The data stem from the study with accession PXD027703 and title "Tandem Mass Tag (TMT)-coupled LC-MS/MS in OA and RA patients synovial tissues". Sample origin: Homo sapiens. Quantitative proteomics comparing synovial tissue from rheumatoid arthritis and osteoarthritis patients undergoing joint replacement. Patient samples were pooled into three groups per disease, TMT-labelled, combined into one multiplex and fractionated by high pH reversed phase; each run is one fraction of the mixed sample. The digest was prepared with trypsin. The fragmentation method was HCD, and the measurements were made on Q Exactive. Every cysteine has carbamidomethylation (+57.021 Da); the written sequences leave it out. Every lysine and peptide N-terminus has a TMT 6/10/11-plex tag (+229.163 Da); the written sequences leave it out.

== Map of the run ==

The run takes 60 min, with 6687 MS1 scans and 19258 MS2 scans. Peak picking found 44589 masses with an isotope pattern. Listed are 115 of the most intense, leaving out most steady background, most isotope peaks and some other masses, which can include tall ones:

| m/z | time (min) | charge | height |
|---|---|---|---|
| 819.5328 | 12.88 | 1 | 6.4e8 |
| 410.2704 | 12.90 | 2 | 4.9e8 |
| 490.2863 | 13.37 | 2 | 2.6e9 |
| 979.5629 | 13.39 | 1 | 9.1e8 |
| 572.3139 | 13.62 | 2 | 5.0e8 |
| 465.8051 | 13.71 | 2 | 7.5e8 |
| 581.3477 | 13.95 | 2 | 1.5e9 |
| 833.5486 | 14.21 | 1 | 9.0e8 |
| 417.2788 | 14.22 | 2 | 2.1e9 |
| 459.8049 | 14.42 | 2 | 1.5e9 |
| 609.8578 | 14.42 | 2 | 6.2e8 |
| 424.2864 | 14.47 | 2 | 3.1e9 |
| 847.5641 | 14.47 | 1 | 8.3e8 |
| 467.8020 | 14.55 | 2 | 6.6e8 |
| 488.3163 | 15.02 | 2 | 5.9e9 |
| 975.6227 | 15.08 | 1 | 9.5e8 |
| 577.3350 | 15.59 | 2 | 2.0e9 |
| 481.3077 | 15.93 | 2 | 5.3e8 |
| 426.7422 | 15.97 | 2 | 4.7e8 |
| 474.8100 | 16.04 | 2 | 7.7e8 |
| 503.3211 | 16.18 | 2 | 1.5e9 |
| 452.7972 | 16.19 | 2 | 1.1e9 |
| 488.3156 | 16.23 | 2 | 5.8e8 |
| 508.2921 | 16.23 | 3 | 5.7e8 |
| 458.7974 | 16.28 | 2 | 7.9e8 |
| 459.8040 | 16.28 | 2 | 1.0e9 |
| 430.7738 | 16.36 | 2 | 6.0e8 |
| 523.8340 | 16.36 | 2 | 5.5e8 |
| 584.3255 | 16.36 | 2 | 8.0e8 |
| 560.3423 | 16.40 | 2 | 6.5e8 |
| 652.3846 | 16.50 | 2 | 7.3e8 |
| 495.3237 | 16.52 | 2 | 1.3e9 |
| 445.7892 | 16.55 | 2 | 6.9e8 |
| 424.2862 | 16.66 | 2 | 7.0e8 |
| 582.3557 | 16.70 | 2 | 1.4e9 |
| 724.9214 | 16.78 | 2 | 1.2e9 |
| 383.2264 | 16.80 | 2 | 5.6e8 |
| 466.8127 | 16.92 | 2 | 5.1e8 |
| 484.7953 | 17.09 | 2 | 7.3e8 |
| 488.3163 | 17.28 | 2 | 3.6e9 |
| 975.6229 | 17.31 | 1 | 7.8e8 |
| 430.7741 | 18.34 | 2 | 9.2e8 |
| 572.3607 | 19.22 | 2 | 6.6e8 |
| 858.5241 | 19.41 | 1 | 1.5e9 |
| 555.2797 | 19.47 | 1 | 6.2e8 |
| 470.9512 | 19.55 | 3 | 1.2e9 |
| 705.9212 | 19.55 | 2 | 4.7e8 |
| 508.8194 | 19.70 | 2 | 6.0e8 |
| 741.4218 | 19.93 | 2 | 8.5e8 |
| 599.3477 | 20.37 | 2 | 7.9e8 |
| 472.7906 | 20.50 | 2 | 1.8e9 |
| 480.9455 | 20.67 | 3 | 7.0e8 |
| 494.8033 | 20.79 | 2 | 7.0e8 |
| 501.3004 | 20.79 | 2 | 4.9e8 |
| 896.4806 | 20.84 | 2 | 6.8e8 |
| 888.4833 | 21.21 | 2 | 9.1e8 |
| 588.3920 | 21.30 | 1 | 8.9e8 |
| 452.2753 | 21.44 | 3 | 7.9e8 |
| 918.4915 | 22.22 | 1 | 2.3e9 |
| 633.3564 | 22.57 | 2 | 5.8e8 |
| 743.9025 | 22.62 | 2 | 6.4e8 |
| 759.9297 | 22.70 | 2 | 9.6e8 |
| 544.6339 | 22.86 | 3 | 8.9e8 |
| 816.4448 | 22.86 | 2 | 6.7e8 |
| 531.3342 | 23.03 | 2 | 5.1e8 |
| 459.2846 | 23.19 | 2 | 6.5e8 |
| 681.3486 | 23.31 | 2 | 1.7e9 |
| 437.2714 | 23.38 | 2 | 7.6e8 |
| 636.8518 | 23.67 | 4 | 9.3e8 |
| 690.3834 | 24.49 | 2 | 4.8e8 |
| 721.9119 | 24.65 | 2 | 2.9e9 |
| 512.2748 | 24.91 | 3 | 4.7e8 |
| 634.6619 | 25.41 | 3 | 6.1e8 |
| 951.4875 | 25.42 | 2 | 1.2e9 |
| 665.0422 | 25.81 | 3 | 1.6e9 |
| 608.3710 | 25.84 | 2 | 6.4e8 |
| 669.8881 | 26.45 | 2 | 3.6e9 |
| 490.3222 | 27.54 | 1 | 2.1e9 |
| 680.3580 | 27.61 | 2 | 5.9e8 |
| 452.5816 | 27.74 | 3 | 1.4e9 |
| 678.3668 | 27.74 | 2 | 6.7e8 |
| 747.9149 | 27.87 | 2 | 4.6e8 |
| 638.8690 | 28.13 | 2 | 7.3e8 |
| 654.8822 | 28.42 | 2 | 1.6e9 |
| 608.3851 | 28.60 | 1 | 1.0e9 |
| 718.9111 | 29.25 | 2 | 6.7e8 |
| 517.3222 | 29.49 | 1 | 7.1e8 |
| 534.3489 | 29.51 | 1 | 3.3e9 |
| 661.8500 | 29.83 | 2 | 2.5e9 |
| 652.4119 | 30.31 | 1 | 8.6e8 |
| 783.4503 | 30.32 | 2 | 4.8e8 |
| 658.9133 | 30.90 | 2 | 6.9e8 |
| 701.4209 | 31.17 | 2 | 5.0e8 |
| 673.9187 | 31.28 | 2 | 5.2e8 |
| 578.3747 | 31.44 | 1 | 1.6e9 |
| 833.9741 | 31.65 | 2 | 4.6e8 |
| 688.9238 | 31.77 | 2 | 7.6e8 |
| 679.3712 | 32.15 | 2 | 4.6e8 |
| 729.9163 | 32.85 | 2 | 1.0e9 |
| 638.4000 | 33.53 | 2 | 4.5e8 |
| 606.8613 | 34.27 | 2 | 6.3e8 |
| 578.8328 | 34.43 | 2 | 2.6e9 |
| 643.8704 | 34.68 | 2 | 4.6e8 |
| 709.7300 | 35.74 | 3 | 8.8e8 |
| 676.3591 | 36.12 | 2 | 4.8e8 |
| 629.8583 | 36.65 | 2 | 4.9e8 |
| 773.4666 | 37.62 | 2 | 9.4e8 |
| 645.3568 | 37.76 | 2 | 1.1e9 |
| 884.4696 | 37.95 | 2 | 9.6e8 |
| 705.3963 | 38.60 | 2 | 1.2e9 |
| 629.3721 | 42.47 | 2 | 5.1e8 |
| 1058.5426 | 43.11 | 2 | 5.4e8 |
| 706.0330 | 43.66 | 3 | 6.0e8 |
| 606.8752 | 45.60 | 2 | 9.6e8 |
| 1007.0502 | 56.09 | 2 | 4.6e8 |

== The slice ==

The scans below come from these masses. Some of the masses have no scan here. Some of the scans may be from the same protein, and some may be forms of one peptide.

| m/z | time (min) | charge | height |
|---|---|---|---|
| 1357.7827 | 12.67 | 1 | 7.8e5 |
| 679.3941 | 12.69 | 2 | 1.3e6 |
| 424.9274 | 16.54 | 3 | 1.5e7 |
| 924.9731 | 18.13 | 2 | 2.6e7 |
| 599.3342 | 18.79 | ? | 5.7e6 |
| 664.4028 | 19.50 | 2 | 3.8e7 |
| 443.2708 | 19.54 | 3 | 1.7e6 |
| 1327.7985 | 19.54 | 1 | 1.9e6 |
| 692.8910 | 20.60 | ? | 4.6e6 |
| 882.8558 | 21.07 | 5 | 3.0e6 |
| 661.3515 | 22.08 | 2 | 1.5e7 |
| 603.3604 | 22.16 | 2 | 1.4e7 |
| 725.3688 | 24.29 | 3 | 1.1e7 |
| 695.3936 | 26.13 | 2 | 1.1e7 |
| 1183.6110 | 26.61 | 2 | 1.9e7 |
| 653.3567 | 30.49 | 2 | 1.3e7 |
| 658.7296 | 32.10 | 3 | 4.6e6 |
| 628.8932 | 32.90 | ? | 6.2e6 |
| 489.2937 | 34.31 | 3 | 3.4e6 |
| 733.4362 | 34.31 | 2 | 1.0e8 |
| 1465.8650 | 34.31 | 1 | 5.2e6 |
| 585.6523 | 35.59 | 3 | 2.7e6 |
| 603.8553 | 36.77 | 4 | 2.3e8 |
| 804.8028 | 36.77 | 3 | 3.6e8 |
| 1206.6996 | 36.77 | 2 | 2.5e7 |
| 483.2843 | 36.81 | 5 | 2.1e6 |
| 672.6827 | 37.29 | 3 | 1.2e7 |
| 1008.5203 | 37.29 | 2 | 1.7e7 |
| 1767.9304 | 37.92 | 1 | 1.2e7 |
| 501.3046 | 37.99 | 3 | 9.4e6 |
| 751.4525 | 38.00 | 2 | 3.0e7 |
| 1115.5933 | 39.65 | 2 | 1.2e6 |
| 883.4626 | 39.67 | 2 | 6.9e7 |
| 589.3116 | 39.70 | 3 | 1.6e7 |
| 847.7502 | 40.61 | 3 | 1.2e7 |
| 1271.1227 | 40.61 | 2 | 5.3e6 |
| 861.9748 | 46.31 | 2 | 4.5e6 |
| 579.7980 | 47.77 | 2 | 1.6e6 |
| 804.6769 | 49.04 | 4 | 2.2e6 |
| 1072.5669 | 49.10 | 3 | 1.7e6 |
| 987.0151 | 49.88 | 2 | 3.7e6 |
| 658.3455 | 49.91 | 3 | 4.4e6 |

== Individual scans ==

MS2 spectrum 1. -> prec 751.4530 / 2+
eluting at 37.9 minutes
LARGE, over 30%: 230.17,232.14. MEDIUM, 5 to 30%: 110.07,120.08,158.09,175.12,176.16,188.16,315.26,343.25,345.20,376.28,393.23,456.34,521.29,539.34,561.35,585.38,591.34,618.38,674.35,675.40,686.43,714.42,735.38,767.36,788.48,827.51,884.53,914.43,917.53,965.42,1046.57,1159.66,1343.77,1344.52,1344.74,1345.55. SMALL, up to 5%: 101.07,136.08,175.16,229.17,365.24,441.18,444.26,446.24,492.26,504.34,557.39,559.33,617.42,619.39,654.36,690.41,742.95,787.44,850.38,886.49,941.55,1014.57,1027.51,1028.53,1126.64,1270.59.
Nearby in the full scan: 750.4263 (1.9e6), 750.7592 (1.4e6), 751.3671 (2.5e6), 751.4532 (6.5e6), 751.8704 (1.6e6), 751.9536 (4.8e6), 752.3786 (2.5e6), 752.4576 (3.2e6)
Assigned peaks: y1 +K (376.28), y2 +Q (504.34), y3 +G (561.35), y4 +G (618.38), y5 +G (675.40), y6 +I (788.48), y7 +E (917.53), y8 +E (1046.57), y9 +L (1159.66), b1 +I (343.25), b2 +L (456.34), b3 +E (585.38), b4 +E (714.42), b5 +I (827.51), b6 +G (884.53), b7 +G (941.55), b9 +GQ (1126.64), a1 (315.26), a3 (557.39), a4 (686.43), prec-NH3++ (742.95), imm Q (101.07), cleaved tag (230.17)
Assignment: ILEEIGGGQK
Reliability: confident, 99%
Source protein: Plastin-2 (LCP1, P13796)

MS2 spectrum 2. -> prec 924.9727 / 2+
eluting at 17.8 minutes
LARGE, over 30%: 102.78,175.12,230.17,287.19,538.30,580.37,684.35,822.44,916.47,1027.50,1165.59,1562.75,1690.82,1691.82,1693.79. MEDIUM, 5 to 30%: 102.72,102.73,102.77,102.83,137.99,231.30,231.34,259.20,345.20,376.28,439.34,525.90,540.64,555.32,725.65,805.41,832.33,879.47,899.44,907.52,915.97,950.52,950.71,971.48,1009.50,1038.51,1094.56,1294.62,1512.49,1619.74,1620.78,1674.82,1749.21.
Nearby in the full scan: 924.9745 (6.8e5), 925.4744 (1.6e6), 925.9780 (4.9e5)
Assigned peaks: y1 +R (175.12), y8 (822.44), y9 +G (879.47), y10 +A (950.52), y12 +GS (1094.56), y13 +A (1165.59), y17 (1562.75), b1 +G (287.19), b4 +PNG (555.32), b5 +E (684.35), b8 +AGS (899.44), b10 +AG (1027.50), b13 +PP(+15.99)G (1294.62), b17 (1674.82), y5-NH3 (538.30), y8-NH3 (805.41), b10-H2O (1009.50), a1 (259.20), prec-H2O++ (915.97), prec-NH3++ (916.47), cleaved tag (230.17)
Assignment: GPNGEAGSAGPP(+15.99)GPP(+15.99)GLR
Reliability: possible, 60%
Source protein: Collagen alpha-2(I) chain (COL1A2, P08123), if the peptide is right

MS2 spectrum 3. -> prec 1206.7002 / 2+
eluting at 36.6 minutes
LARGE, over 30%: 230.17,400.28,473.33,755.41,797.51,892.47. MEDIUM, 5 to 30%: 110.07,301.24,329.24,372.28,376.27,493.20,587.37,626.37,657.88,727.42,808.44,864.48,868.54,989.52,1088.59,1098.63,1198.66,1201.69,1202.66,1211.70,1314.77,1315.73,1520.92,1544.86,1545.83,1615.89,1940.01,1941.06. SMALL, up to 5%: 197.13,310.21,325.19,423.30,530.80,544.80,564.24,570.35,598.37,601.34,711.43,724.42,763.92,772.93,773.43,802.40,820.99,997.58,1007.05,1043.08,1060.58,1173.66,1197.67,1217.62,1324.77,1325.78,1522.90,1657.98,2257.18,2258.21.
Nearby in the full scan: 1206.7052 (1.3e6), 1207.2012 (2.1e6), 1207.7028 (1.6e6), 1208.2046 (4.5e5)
Assigned peaks: y1 +K (376.27), y2 +P (473.33), y3 +N (587.37), y5 +PL (797.51), y6 +A (868.54), y7 +E (997.58), y8 +T (1098.63), y9 +L (1211.70), y12 +PVL (1520.92), y13 +H (1657.98), y16++ +PEE (1007.05), b1 +V (329.24), b2 +A (400.28), b4 +PE (626.37), b5 +E (755.41), b6 +H (892.47), b7 +P (989.52), b8 +V (1088.59), b9 +L (1201.69), b9++ (601.34), b10 +L (1314.77), b10++ (657.88), b12 +TE (1544.86), b12++ (772.93), b13 +A (1615.89), b13++ (808.44), y3-NH3 (570.35), y13-NH3++ (820.99), b12-H2O++ (763.92), a1 (301.24), a2 (372.28), a5 (727.42), a6 (864.48), prec-H2O++ (1197.67), int PV (197.13), int PVL (310.21), int PLN (325.19), int PVLL (423.30), int PEEH (493.20), imm H (110.07), cleaved tag (230.17)
Assignment: VAPEEHPVLLTEAPLNPK
Reliability: confident, 99%
Source protein: Actin, cytoplasmic 2 (ACTG1, P63261) (or a close relative)

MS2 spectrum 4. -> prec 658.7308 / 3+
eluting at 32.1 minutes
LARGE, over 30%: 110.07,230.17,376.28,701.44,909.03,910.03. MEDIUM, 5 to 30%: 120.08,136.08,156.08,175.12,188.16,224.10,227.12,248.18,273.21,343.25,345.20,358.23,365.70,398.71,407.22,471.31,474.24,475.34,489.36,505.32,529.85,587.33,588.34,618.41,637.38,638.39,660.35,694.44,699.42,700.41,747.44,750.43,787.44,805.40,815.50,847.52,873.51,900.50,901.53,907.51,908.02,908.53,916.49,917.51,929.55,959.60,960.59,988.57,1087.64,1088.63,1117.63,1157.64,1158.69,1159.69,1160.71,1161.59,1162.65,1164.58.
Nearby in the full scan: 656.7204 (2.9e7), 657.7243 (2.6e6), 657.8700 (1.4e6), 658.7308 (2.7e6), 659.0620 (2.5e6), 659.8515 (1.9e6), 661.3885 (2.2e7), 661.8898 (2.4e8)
Assigned peaks: y1 +K (376.28), y2 +V (475.34), y4 +PE (701.44), y5++ +K (529.85), y8++ +LSE (694.44), y10++ +EL (815.50), b1 +D (345.20), b2 +E (474.24), b3 +L (587.33), b4 +L (700.41), b5 +S (787.44), b6 +E (916.49), b7++ +K (637.38), b9++ +PE (750.43), cleaved tag (230.17)
Assignment: DELLSEKPEVK
Reliability: confident, 99%
Source protein: Nuclear factor 1 A-type (NFIA, Q12857)
Probable co-eluting peptide: QLVEIEK, 2+, precursor 658.91. Ions: b2 (471.31), y2 (505.32), y3 (618.41), b4 (699.42), y4 (747.44), y6 (959.60)

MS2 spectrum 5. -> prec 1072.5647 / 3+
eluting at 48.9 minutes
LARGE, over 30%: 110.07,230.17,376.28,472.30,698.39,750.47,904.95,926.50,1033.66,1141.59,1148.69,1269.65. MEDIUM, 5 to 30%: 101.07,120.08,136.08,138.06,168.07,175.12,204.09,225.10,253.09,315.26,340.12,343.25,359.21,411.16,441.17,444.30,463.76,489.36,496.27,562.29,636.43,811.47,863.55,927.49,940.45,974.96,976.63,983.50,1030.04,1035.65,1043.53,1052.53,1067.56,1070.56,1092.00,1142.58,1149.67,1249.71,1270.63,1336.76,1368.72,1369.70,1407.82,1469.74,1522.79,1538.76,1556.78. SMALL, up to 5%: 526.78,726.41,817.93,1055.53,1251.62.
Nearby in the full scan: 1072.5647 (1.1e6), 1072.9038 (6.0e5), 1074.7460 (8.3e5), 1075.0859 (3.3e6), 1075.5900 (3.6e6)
Assigned peaks: y1 +K (376.28), y2 +I (489.36), y3 +F (636.43), y4 +N (750.47), y5 +I (863.55), y6 +L (976.63), y7 +G (1033.66), y8 +N(+0.98) (1148.69), y10 +ST (1336.76), y11 +A (1407.82), b1 +I (343.25), b2 +E (472.30), b4 +PE (698.39), b5 +L (811.47), b6 +D (926.50), b8 +GS (1070.56), b9 +A (1141.59), b10 +Q (1269.65), b11 +V (1368.72), b12 +T (1469.74), b13 +S (1556.78), b15++ +HD (904.95), b16++ +A (940.45), b19++ +STN(+0.98) (1092.00), b8-H2O (1052.53), b10-H2O (1251.62), b13-H2O (1538.76), b17-H2O++ (974.96), a1 (315.26), a2 (444.30), int SH (225.10), int HD (253.09), int SHD (340.12), int SHDA (411.16), int TSHD (441.17), imm Q (101.07), imm H (110.07), imm F (120.08), cleaved tag (230.17)
Assignment: IEPELDGSAQVTSHDASTN(+0.98)GLINFIK
Reliability: confident, 99%
Source protein: Glucose-6-phosphate isomerase (GPI, P06744)

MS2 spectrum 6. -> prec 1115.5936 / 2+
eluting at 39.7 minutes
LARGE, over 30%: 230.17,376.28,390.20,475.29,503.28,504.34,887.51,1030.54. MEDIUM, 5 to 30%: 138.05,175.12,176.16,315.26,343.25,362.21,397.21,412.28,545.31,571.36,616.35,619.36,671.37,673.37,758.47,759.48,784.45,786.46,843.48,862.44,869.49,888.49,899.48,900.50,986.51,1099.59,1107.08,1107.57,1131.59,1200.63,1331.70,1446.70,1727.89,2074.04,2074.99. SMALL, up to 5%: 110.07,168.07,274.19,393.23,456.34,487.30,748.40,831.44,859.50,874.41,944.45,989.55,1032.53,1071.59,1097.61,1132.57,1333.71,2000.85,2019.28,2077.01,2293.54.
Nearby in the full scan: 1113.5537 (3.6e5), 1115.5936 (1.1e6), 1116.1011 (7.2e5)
Assigned peaks: y1 +K (376.28), y2 +Q (504.34), y3 +D (619.36), y4 +E (748.40), y5 +N (862.44), y7 +PA (1030.54), y8 +T (1131.59), y10 +SL (1331.70), y14 (1727.89), b1 +C (390.20), b2 +I (503.28), b4 +PA (671.37), b5 +L (784.45), b6 +D (899.48), b7 +S (986.51), b8 +L (1099.59), b9 +T (1200.63), y2-NH3 (487.30), a1 (362.21), a2 (475.29), prec-NH3++ (1107.08), int PALD (397.21), cleaved tag (230.17), prec-NH3++ isotope (1107.57)
Assignment: CIPALDSLTPANEDQK
Reliability: confident, 99%
Source protein: 60 kDa heat shock protein, mitochondrial (HSPD1, P10809)

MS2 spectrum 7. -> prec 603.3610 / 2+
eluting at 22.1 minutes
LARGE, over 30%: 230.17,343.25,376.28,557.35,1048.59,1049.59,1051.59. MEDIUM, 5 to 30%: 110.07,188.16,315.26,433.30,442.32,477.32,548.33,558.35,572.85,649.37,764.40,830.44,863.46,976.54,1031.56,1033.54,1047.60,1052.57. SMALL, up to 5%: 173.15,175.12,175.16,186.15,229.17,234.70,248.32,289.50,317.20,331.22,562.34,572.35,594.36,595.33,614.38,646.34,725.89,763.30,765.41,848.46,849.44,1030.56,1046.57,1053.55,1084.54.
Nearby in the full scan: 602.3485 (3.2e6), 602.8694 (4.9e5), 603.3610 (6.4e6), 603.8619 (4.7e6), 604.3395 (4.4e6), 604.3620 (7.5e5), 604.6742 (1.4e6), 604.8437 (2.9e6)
Assigned peaks: y1 +K (376.28), y3 +GD (548.33), y4 +T (649.37), y5 +D (764.40), y6 +V (863.46), b1 +L (343.25), b2 +V (442.32), b3 +D (557.35), b6 +TGD (830.44), a1 (315.26), prec-H2O++ (594.36), cleaved tag (230.17)
Assignment: LVDTGDK
Reliability: confident, 98%
Source protein: Spectrin beta chain, non-erythrocytic 1 (SPTBN1, Q01082)

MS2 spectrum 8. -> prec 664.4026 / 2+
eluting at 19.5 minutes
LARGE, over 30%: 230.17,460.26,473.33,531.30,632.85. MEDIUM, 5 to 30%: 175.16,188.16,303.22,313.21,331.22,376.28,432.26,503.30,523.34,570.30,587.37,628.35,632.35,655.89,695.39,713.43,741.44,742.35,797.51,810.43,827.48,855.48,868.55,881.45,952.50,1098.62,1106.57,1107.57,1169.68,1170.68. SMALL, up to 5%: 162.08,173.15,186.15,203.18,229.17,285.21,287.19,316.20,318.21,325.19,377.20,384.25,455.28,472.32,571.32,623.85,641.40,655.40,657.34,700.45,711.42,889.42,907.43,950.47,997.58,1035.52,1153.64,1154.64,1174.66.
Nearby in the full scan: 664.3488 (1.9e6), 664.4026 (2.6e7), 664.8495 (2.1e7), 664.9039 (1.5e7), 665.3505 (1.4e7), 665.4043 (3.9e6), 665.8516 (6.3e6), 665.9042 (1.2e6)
Compared with scan 3, this peptide measures about 1084.60 Da lighter. Shared peaks include that scan's y1, y2, y3, y5, y6 and y7. Shifted by that mass: scan 3's b12 to 460.26 (b2 here), b13 to 531.30 (b3 here).
Assigned peaks: y1 +K (376.28), y2 +P (473.33), y3 +N (587.37), y4 +L (700.45), y5 +P (797.51), y6 +A (868.55), y7 +E (997.58), b1 +T (331.22), b2 +E (460.26), b3 +A (531.30), b4 +P (628.35), b5 +L (741.44), b6 +N (855.48), a1 (303.22), a2 (432.26), a3 (503.30), a6 (827.48), prec-H2O++ (655.40), prec-NH3++ (655.89), int PLN (325.19), cleaved tag (230.17)
Assignment: TEAPLNPK
Reliability: confident, 99%
Source protein: Actin, cytoplasmic 2 (ACTG1, P63261) (or a close relative)

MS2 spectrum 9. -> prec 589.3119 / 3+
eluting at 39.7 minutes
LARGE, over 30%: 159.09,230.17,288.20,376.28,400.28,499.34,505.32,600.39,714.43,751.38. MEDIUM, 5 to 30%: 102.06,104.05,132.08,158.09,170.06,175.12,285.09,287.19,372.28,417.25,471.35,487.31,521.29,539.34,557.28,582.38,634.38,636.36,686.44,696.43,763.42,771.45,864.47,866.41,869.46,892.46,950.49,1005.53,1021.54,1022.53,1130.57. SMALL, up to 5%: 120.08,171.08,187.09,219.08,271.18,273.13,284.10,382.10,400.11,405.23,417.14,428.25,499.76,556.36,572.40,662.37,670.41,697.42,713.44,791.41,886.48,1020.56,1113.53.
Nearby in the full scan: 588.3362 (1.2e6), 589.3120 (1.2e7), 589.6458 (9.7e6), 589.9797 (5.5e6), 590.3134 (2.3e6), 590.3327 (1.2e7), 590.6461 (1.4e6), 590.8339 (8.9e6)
Assigned peaks: y1 +K (376.28), y2 +E (505.32), y3 +M (636.36), y4 +D (751.38), y5 +D (866.41), b1 +G (287.19), b2 +I (400.28), b3 +V (499.34), b4 +T (600.39), b5 +N (714.43), b8 +WDD (1130.57), y2-H2O (487.31), b4-H2O (582.38), b5-H2O (696.43), a2 (372.28), a3 (471.35), a4 (572.40), a5 (686.44), int WDD (417.14), int IVTN (428.25), imm E (102.06), imm M (104.05), imm W (159.09), cleaved tag (230.17)
Assignment: GIVTNWDDMEK
Reliability: confident, 99%
Source protein: Actin, cytoplasmic 2 (ACTG1, P63261) (or a close relative)

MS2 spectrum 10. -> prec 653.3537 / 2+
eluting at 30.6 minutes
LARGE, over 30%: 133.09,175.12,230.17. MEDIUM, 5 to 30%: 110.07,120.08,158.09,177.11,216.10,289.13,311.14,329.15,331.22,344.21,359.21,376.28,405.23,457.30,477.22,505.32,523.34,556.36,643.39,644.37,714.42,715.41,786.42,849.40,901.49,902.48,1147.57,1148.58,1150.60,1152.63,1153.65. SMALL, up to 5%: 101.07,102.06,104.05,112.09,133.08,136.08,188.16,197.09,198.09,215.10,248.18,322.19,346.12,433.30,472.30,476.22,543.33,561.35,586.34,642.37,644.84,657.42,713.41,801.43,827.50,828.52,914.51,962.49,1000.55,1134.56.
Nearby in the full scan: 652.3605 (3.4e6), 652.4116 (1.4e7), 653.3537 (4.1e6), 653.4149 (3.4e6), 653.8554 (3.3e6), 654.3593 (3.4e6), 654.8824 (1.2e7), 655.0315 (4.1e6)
Assigned peaks: y1 +R (175.12), y3 +VM (405.23), y7 (849.40), y8 +L (962.49), b1 +N (344.21), b2 +L (457.30), b3 +V (556.36), b4 +T (657.42), b6 +ED (901.49), b7 +V (1000.55), y1-NH3 (158.09), y2-NH3 (289.13), prec-NH3++ (644.84), int TED (346.12), imm E (102.06), imm M (104.05), imm R-NH3 (112.09), cleaved tag (230.17)
Assignment: NLVTEDVMR
Reliability: confident, 99%
Source protein: Glucose-6-phosphate isomerase (GPI, P06744)

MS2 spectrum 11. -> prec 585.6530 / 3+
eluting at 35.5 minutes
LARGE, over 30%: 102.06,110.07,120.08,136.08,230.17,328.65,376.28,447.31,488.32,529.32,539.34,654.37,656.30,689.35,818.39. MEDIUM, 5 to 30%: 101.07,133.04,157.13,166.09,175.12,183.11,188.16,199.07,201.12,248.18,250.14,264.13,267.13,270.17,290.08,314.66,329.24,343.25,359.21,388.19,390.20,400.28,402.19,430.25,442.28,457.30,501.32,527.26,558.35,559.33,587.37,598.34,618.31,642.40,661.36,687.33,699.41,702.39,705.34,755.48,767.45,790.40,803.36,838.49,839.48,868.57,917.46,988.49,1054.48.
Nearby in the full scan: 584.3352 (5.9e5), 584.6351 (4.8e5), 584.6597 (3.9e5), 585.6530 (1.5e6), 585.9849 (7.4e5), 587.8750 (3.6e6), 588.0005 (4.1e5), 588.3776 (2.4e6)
Assigned peaks: y1 +K (376.28), y2 +Y (539.34), y2++ (270.17), y3 +D (654.37), y4 +L (767.45), y5 +A (838.49), b1 +E (359.21), b2 +A (430.25), b3 +V (529.32), b4 +C (689.35), b5 +E (818.39), b6 +V (917.46), b7 +A (988.49), a3 (501.32), a4 (661.36), a5 (790.40), imm E (102.06), imm C(cam) (133.04), imm Y (136.08), cleaved tag (230.17)
Assignment: EAVCEVALDYK
Reliability: confident, 99%
Source protein: Spectrin beta chain, non-erythrocytic 1 (SPTBN1, Q01082)

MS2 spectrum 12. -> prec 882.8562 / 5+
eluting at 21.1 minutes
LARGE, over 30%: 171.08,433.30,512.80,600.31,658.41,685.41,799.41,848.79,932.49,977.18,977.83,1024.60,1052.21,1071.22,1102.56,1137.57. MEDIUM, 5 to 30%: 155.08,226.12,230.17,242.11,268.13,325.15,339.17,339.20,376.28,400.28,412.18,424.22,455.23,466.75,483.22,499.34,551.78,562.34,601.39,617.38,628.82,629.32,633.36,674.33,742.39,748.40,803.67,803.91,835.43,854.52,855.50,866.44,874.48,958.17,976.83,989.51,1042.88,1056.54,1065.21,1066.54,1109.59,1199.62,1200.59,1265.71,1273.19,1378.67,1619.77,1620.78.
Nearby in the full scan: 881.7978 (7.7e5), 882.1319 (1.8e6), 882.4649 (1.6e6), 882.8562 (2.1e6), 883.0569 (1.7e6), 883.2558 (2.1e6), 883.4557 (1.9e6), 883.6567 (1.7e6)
Assigned peaks: y1 +K (376.28), y2 +G (433.30), y3 +E (562.34), y5 +GE (748.40), y6 +S (835.43), y7 +P (932.49), y7++ (466.75), y8 +G (989.51), y9 +P(+15.99) (1102.56), y9++ (551.78), y10++ +P (600.31), y11++ +G (628.82), b2 +GL (400.28), b3 +V (499.34), b5 +GE (685.41), b27+++ (1052.21), b28+++ +G (1071.22), int GP(+15.99)A (242.11), int GPP(+15.99) (268.13), int GPP(+15.99)G (325.15), int P(+15.99)GP(+15.99)AG (412.18), cleaved tag (230.17), y11++ isotope (629.32)
Assignment: GLVGEP(+15.99)GP(+15.99)AGSKGESGNKGEP(+15.99)GSAGP(+15.99)QGPP(+15.99)GPSGEEGK
Reliability: unlikely, 30%
Source protein: Collagen alpha-2(I) chain (COL1A2, P08123), if the peptide is right

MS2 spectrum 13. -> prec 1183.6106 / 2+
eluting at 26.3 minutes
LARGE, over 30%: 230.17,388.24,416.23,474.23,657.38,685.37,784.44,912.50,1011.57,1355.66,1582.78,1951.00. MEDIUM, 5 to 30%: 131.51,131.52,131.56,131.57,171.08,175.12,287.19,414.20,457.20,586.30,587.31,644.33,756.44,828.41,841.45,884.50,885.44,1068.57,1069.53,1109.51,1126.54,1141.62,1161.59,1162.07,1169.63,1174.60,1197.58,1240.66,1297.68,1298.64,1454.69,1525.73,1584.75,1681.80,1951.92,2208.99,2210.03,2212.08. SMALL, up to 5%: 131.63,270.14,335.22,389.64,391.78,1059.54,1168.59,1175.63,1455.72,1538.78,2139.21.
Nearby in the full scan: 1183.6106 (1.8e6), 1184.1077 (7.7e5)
Assigned peaks: y1 +R (175.12), y4 +P(+15.99)GE (474.23), y5 +L (587.31), y6 +G (644.33), y8 +PS (828.41), y9 +G (885.44), y11 +PS (1069.53), y12 +G (1126.54), y13 +A (1197.58), y14 +T (1298.64), y15 +G (1355.66), y18 +GAV (1582.78), y22 (1951.00), b1 +G (287.19), b2 +E (416.23), b4 +P(+15.99)G (586.30), b5 +V (685.37), b6 +V (784.44), b7 +G (841.45), b8 +A (912.50), b9 +V (1011.57), b10 +G (1068.57), b11 +T (1169.63), b12 +A (1240.66), b13 +G (1297.68), b16 +PSG (1538.78), y4-NH3 (457.20), y12-NH3 (1109.51), a2 (388.24), a5 (657.38), a6 (756.44), a8 (884.50), prec-H2O++ (1174.60), int P(+15.99)G (171.08), int P(+15.99)GV (270.14), cleaved tag (230.17)
Assignment: GEP(+15.99)GVVGAVGTAGPSGPSGLP(+15.99)GER
Reliability: likely, 75%
Source protein: Collagen alpha-2(I) chain (COL1A2, P08123), if the peptide is right

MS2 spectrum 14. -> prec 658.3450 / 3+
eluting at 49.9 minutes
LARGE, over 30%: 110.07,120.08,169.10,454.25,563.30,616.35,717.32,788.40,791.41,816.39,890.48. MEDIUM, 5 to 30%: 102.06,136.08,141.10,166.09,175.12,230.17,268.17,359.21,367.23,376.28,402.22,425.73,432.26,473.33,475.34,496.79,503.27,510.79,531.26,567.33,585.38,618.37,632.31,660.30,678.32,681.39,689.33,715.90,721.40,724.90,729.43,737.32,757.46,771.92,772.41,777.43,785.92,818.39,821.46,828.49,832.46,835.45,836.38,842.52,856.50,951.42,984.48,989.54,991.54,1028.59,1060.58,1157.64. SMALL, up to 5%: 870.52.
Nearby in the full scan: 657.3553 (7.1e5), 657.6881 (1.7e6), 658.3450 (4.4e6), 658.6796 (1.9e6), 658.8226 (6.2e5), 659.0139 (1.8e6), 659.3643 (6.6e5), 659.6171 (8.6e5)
Assigned peaks: y1 +R (175.12), y4 +SGL (432.26), y5 +M (563.30), y6 +D (678.32), y7 +I (791.41), y8 +V (890.48), y9 +V (989.54), y10 +A (1060.58), y11 +P (1157.64), b2 +GD (402.22), b3 +E (531.26), b4 +E (660.30), b5 +G (717.32), b6 +V (816.39), b8 +PA (984.48), a3 (503.27), a4 (632.31), a5 (689.33), a6 (788.40), int VPA (268.17), int VPAV (367.23), imm E (102.06), cleaved tag (230.17)
Assignment: GDEEGVPAVVIDMSGLR
Reliability: confident, 99%
Source protein: Plastin-2 (LCP1, P13796)

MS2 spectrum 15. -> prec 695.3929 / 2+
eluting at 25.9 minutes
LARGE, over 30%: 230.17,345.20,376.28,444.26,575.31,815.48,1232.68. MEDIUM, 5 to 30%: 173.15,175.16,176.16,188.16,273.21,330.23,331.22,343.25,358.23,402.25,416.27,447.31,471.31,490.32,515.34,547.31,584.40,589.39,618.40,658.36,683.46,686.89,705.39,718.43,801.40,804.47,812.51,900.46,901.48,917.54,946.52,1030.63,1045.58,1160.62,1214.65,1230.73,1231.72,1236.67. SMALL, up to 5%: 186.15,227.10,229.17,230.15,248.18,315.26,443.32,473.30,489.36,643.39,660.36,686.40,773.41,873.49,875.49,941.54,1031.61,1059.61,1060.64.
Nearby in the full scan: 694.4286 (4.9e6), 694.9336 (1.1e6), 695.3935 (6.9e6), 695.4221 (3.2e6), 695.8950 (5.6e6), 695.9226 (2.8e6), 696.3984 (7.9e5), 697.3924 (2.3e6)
Assigned peaks: y1 +K (376.28), y2 +N (490.32), y3 +V (589.39), y4 +E (718.43), y5 +P (815.48), y6 +M (946.52), y7 +V (1045.58), b1 +D (345.20), b2 +V (444.26), b3 +M (575.31), b5 +PE (801.40), b6 +V (900.46), a2 (416.27), a3 (547.31), a5 (773.41), int PE (227.10), cleaved tag (230.17)
Assignment: DVMPEVNK
Reliability: confident, 99%
Source protein: Glucose-6-phosphate isomerase (GPI, P06744)
Probable co-eluting peptide: QIIVEEAK, 2+, precursor 694.43. Ions: y2 (447.31), b2 (471.31), b3 (584.40), b4 (683.46), y4 (705.39), y5 (804.47), b5 (812.51), y6 (917.54), b6 (941.54), y7 (1030.63)

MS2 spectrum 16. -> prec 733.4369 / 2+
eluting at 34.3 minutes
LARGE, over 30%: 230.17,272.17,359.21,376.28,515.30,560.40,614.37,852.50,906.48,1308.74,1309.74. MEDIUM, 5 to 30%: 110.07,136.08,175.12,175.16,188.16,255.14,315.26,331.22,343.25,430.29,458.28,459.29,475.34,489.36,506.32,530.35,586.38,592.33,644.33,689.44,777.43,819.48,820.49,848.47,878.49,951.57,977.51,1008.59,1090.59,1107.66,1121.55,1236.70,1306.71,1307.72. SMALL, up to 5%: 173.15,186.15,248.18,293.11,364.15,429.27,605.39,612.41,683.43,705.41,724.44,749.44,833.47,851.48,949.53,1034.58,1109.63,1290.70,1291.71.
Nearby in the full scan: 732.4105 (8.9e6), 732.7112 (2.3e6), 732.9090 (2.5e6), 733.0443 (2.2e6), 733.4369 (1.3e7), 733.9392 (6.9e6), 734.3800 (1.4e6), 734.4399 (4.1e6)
Assigned peaks: y1 +K (376.28), y2 +L (489.36), y3 +A (560.40), y4 +E (689.44), y5 +Y (852.50), y6 +V (951.57), y7 +G (1008.59), y8 +V (1107.66), b1 +E (359.21), b2 +V (458.28), b3 +G (515.30), b4 +V (614.37), b5 +Y (777.43), b6 +E (906.48), b7 +A (977.51), b8 +L (1090.59), a1 (331.22), a2 (430.29), a4 (586.38), a5 (749.44), a6 (878.49), prec-H2O++ (724.44), int YE (293.11), int YEA (364.15), imm Y (136.08), cleaved tag (230.17)
Assignment: EVGVYEALK
Reliability: confident, 99%
Source protein: Malate dehydrogenase, cytoplasmic (MDH1, P40925)

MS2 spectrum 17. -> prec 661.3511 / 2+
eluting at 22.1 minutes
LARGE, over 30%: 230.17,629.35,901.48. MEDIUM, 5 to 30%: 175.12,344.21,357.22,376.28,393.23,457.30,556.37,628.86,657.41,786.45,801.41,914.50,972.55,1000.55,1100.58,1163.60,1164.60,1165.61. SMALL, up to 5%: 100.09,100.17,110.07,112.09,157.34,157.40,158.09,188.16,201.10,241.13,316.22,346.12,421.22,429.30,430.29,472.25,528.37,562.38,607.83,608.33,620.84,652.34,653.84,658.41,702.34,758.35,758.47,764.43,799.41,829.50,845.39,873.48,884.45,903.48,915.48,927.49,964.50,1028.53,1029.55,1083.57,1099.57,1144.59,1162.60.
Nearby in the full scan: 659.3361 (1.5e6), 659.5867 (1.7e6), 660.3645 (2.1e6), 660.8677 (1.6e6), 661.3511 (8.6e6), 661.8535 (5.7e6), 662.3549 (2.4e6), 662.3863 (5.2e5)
Relative to scan 10, the neutral mass is about 15.99 Da heavier. The peaks in common include that scan's b1, b2, b3, b4, b6, b7 and y1. Moved by the same mass: that scan's y3 to 421.22.
Assigned peaks: y1 +R (175.12), y3 +VM(+15.99) (421.22), b1 +N (344.21), b2 +L (457.30), b3 +V (556.37), b4 +T (657.41), b5 +E (786.45), b6 +D (901.48), b7 +V (1000.55), y1-NH3 (158.09), y3-CH4SO (357.22), y4-CH4SO (472.25), y6-CH4SO (702.34), y7-CH4SO (801.41), y8-CH4SO (914.50), b6-NH3 (884.45), a1 (316.22), a2 (429.30), a3 (528.37), a6 (873.48), a7 (972.55), prec-CH4SO++ (629.35), prec-H2O++ (652.34), int TED (346.12), imm R-NH3 (112.09), cleaved tag (230.17)
Assignment: NLVTEDVM(+15.99)R
Reliability: confident, 99%
Source protein: Glucose-6-phosphate isomerase (GPI, P06744)

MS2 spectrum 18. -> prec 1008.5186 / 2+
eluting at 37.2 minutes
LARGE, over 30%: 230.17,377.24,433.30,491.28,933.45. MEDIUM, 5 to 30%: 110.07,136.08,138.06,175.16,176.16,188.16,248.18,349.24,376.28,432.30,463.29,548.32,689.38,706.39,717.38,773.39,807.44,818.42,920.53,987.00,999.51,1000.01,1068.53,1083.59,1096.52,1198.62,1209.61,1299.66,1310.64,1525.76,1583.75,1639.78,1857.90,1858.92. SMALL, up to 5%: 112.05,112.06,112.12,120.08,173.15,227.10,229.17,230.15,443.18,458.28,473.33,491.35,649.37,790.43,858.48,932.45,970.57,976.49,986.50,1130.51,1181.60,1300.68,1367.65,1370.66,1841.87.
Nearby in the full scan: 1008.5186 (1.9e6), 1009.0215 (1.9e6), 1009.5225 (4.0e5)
Assigned peaks: y1 +K (376.28), y2 +G (433.30), y3 +D (548.32), y4 +T (649.37), y5 +G (706.39), y6 +T (807.44), y7 +L (920.53), y8 +Y (1083.59), y9 +D (1198.62), y10 +T (1299.66), y12 +PE (1525.76), y13 +N (1639.78), b1 +F (377.24), b2 +N (491.28), b4 +PE (717.38), b5 +T (818.42), b6 +D (933.45), b7 +Y (1096.52), b8 +L (1209.61), b9 +T (1310.64), b10 +G (1367.65), b12 +TD (1583.75), y9-NH3 (1181.60), a1 (349.24), a2 (463.29), a4 (689.38), a5 (790.43), prec-H2O++ (999.51), prec-NH3++ (1000.01), int PE (227.10), int PETD (443.18), imm F (120.08), imm Y (136.08), cleaved tag (230.17)
Assignment: FNPETDYLTGTDGK
Reliability: confident, 99%
Source protein: Aconitate hydratase, mitochondrial (ACO2, Q99798)

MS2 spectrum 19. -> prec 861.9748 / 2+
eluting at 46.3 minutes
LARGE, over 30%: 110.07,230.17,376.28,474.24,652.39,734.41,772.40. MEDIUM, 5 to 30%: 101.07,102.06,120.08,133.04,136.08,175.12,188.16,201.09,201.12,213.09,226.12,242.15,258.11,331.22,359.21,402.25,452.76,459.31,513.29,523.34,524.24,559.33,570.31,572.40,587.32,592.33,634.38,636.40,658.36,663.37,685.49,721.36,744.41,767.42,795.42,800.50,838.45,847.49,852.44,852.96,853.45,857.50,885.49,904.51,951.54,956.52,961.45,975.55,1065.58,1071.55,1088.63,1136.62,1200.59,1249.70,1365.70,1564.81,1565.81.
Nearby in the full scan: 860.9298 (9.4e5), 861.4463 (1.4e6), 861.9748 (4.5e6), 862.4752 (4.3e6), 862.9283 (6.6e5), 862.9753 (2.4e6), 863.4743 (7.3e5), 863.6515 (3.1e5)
Assigned peaks: y1 +K (376.28), y2 +F (523.34), y3 +E (652.39), y4 +D (767.42), y5 +A (838.45), y6 +L (951.54), y7 +N (1065.58), y8 +A (1136.62), y9 +I (1249.70), b1 +E (359.21), b2 +D (474.24), b3 +I (587.32), b4 +A (658.36), b5 +N (772.40), b6 +L (885.49), b7 +A (956.52), b8 +D (1071.55), b9 +E (1200.59), y3-H2O (634.38), a1 (331.22), a3 (559.33), a5 (744.41), prec-H2O++ (852.96), prec-NH3++ (853.45), imm E (102.06), imm F (120.08), cleaved tag (230.17)
Assignment: EDIANLADEFK
Reliability: probable, 90%
Source protein: Aconitate hydratase, mitochondrial (ACO2, Q99798)

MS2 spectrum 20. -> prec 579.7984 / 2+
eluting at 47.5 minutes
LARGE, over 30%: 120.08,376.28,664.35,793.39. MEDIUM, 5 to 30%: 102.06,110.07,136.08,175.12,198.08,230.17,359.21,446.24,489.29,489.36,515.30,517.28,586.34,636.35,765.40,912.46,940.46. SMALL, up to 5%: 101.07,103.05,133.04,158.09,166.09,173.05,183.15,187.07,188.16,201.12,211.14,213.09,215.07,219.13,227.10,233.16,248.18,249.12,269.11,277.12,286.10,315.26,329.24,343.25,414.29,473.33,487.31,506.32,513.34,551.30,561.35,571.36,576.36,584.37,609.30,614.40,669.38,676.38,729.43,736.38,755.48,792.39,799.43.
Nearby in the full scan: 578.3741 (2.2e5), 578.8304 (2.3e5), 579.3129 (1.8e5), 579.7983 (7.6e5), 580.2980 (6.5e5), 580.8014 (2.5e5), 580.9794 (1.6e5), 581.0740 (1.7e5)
Assigned peaks: y2 +LS (219.13), b1 +E (359.21), b2 +S (446.24), b3 +A (517.28), b4 +F (664.35), b5 +E (793.39), b6 +F (940.46), y2-H2O (201.12), a3 (489.29), a4 (636.35), a5 (765.40), int FE-CO (249.12), int FE (277.12), imm E (102.06), imm F (120.08), cleaved tag (230.17)
Assignment: ESAFEFLS
Reliability: confident, 98%
Source protein: Malate dehydrogenase, cytoplasmic (MDH1, P40925)

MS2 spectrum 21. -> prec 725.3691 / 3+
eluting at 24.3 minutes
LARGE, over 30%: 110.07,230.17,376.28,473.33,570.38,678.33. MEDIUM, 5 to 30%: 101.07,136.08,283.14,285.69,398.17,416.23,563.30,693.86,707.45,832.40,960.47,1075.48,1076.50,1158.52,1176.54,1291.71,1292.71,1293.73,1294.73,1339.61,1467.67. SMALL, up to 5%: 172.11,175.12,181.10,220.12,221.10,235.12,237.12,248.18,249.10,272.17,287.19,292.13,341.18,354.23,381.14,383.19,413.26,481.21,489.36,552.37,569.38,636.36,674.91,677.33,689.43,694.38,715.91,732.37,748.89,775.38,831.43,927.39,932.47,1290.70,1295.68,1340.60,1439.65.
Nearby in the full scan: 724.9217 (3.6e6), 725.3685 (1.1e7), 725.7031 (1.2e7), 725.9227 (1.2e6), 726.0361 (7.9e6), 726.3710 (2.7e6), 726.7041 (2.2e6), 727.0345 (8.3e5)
Assigned peaks: y1 +K (376.28), y2 +P (473.33), y3 +P (570.38), y3++ (285.69), y4 +H (707.45), y4++ (354.23), y11++ (748.89), b1 +G (287.19), b2 +E (416.23), b3 +F (563.30), b4 +D (678.33), b5 +P (775.38), b6 +G (832.40), b7 +Q (960.47), b8 +D (1075.48), b9 +T (1176.54), b10 +Y (1339.61), b11 +Q (1467.67), y3-H2O (552.37), y4-H2O (689.43), b9-H2O (1158.52), a7 (932.47), int HP (235.12), int PGQ (283.14), int YQ (292.13), int DPGQ (398.17), imm Q (101.07), imm H (110.07), imm Y (136.08), cleaved tag (230.17)
Assignment: GEFDPGQDTYQHPPK
Reliability: confident, 99%
Source protein: Aconitate hydratase, mitochondrial (ACO2, Q99798)

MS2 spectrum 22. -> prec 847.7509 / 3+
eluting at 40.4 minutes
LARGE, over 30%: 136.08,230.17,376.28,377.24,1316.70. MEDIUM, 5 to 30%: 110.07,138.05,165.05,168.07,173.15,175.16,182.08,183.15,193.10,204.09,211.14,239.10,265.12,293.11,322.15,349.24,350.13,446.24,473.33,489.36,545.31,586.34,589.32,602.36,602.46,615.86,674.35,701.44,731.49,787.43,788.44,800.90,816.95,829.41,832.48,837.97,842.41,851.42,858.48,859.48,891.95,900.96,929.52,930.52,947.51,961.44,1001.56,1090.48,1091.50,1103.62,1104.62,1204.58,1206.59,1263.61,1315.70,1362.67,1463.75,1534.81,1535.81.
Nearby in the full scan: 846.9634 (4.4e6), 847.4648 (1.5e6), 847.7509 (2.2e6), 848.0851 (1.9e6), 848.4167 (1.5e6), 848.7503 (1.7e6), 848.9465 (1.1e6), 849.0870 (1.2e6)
Assigned peaks: y1 +Y (182.08), y2 +G (239.10), b4 (602.36), b5 +V (701.44), b6 +M (832.48), b7 +D (947.51), b10 +SGD (1206.59), b11 +G (1263.61), b12 +V (1362.67), b14++ +TH (800.90), b15++ +T (851.42), b16++ +V (900.96), y3-H2O (350.13), y18-H2O++ (961.44), b15-H2O++ (842.41), b16-H2O++ (891.95), imm H (110.07), imm Y (136.08), cleaved tag (230.17)
Assignment: TTGIVMDSGDGVTHTVPIYEGY
Reliability: confident, 99%
Source protein: Actin, cytoplasmic 2 (ACTG1, P63261) (or a close relative)

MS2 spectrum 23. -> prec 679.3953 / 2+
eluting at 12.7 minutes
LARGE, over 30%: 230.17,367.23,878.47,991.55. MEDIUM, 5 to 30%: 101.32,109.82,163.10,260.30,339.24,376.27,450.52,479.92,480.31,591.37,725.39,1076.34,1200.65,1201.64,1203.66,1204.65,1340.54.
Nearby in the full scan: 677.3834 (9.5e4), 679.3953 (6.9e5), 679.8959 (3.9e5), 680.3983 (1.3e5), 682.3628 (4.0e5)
Assigned peaks: y1 +K (376.27), y3 +NT (591.37), y6 +SAE (878.47), y7 +I (991.55), b1 +H (367.23), b2 +I (480.31), a1 (339.24), cleaved tag (230.17)
Assignment: HISAENTK
Reliability: probable, 95%
Source protein: Endothelial protein C receptor (PROCR, Q9UNN8)

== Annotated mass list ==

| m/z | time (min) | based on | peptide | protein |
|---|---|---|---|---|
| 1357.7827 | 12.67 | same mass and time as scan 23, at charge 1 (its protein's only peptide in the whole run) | HISAENTK | PROCR (rests on one peptide) |
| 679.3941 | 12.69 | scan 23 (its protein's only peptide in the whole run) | HISAENTK | PROCR (rests on one peptide) |
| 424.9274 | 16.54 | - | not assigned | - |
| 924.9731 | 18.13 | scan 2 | GPNGEAGSAGPP(+15.99)GPP(+15.99)GLR (uncertain) | COL1A2, if the peptide is right |
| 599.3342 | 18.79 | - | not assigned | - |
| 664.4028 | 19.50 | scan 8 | TEAPLNPK | ACTG1 (or a close relative) |
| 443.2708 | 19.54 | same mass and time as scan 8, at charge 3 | TEAPLNPK | ACTG1 (or a close relative) |
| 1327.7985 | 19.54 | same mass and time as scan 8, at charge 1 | TEAPLNPK | ACTG1 (or a close relative) |
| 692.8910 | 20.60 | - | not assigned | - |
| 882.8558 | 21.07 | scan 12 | GLVGEP(+15.99)GP(+15.99)AGSKGESGNKGEP(+15.99)GSAGP(+15.99)QGPP(+15.99)GPSGEEGK (only a guess) | COL1A2, if the peptide is right |
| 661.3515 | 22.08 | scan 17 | NLVTEDVM(+15.99)R | GPI |
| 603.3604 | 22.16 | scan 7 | LVDTGDK | SPTBN1 |
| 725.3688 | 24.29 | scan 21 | GEFDPGQDTYQHPPK | ACO2 |
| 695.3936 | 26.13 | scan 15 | DVMPEVNK | GPI |
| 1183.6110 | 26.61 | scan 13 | GEP(+15.99)GVVGAVGTAGPSGPSGLP(+15.99)GER (uncertain) | COL1A2, if the peptide is right |
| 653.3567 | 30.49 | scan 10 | NLVTEDVMR | GPI |
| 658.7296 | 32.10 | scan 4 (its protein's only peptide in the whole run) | DELLSEKPEVK | NFIA (rests on one peptide) |
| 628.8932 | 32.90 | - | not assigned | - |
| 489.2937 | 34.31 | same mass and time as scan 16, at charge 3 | EVGVYEALK | MDH1 |
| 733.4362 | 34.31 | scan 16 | EVGVYEALK | MDH1 |
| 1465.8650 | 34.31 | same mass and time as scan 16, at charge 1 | EVGVYEALK | MDH1 |
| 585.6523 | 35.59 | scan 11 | EAVCEVALDYK | SPTBN1 |
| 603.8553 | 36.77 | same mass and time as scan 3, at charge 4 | VAPEEHPVLLTEAPLNPK | ACTG1 (or a close relative) |
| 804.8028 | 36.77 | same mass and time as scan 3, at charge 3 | VAPEEHPVLLTEAPLNPK | ACTG1 (or a close relative) |
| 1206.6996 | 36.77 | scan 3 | VAPEEHPVLLTEAPLNPK | ACTG1 (or a close relative) |
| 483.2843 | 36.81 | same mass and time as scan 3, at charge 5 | VAPEEHPVLLTEAPLNPK | ACTG1 (or a close relative) |
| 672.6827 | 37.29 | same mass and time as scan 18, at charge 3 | FNPETDYLTGTDGK | ACO2 |
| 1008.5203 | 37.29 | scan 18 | FNPETDYLTGTDGK | ACO2 |
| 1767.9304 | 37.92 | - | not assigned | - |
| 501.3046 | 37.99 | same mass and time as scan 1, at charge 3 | ILEEIGGGQK | LCP1 |
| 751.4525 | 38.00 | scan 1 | ILEEIGGGQK | LCP1 |
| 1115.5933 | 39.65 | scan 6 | CIPALDSLTPANEDQK | HSPD1 |
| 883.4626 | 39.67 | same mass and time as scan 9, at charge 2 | GIVTNWDDMEK | ACTG1 (or a close relative) |
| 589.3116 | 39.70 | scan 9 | GIVTNWDDMEK | ACTG1 (or a close relative) |
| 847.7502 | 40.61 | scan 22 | TTGIVMDSGDGVTHTVPIYEGY | ACTG1 (or a close relative) |
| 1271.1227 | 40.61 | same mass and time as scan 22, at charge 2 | TTGIVMDSGDGVTHTVPIYEGY | ACTG1 (or a close relative) |
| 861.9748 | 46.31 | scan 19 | EDIANLADEFK | ACO2 |
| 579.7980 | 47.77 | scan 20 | ESAFEFLS | MDH1 |
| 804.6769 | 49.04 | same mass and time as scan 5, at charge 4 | IEPELDGSAQVTSHDASTN(+0.98)GLINFIK | GPI |
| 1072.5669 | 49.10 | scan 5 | IEPELDGSAQVTSHDASTN(+0.98)GLINFIK | GPI |
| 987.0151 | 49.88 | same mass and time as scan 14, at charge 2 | GDEEGVPAVVIDMSGLR | LCP1 |
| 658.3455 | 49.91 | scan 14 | GDEEGVPAVVIDMSGLR | LCP1 |

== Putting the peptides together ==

- Scans 1 and 14: 2 peptides of Plastin-2 (LCP1, P13796). These scans cover residues 310-326 and 506-515 of its 627 residues.
- Scans 3, 8, 9 and 22: 4 peptides of Actin, cytoplasmic 2 (ACTG1, P63261). These scans cover residues 74-84, 96-113 and 148-169 of its 375 residues. Each could also come from a close relative.
- Scans 5, 10, 15 and 17: 3 peptides of Glucose-6-phosphate isomerase (GPI, P06744). These scans cover residues 58-66, 117-124 and 525-550 of its 558 residues.
- Scans 7 and 11: 2 peptides of Spectrin beta chain, non-erythrocytic 1 (SPTBN1, Q01082). These scans cover residues 1907-1913 and 2259-2269 of its 2364 residues.
- Scans 16 and 20: 2 peptides of Malate dehydrogenase, cytoplasmic (MDH1, P40925). These scans cover residues 206-214 and 325-332 of its 334 residues.
- Scans 18, 19 and 21: 3 peptides of Aconitate hydratase, mitochondrial (ACO2, Q99798). These scans cover residues 313-323, 507-520 and 535-549 of its 780 residues.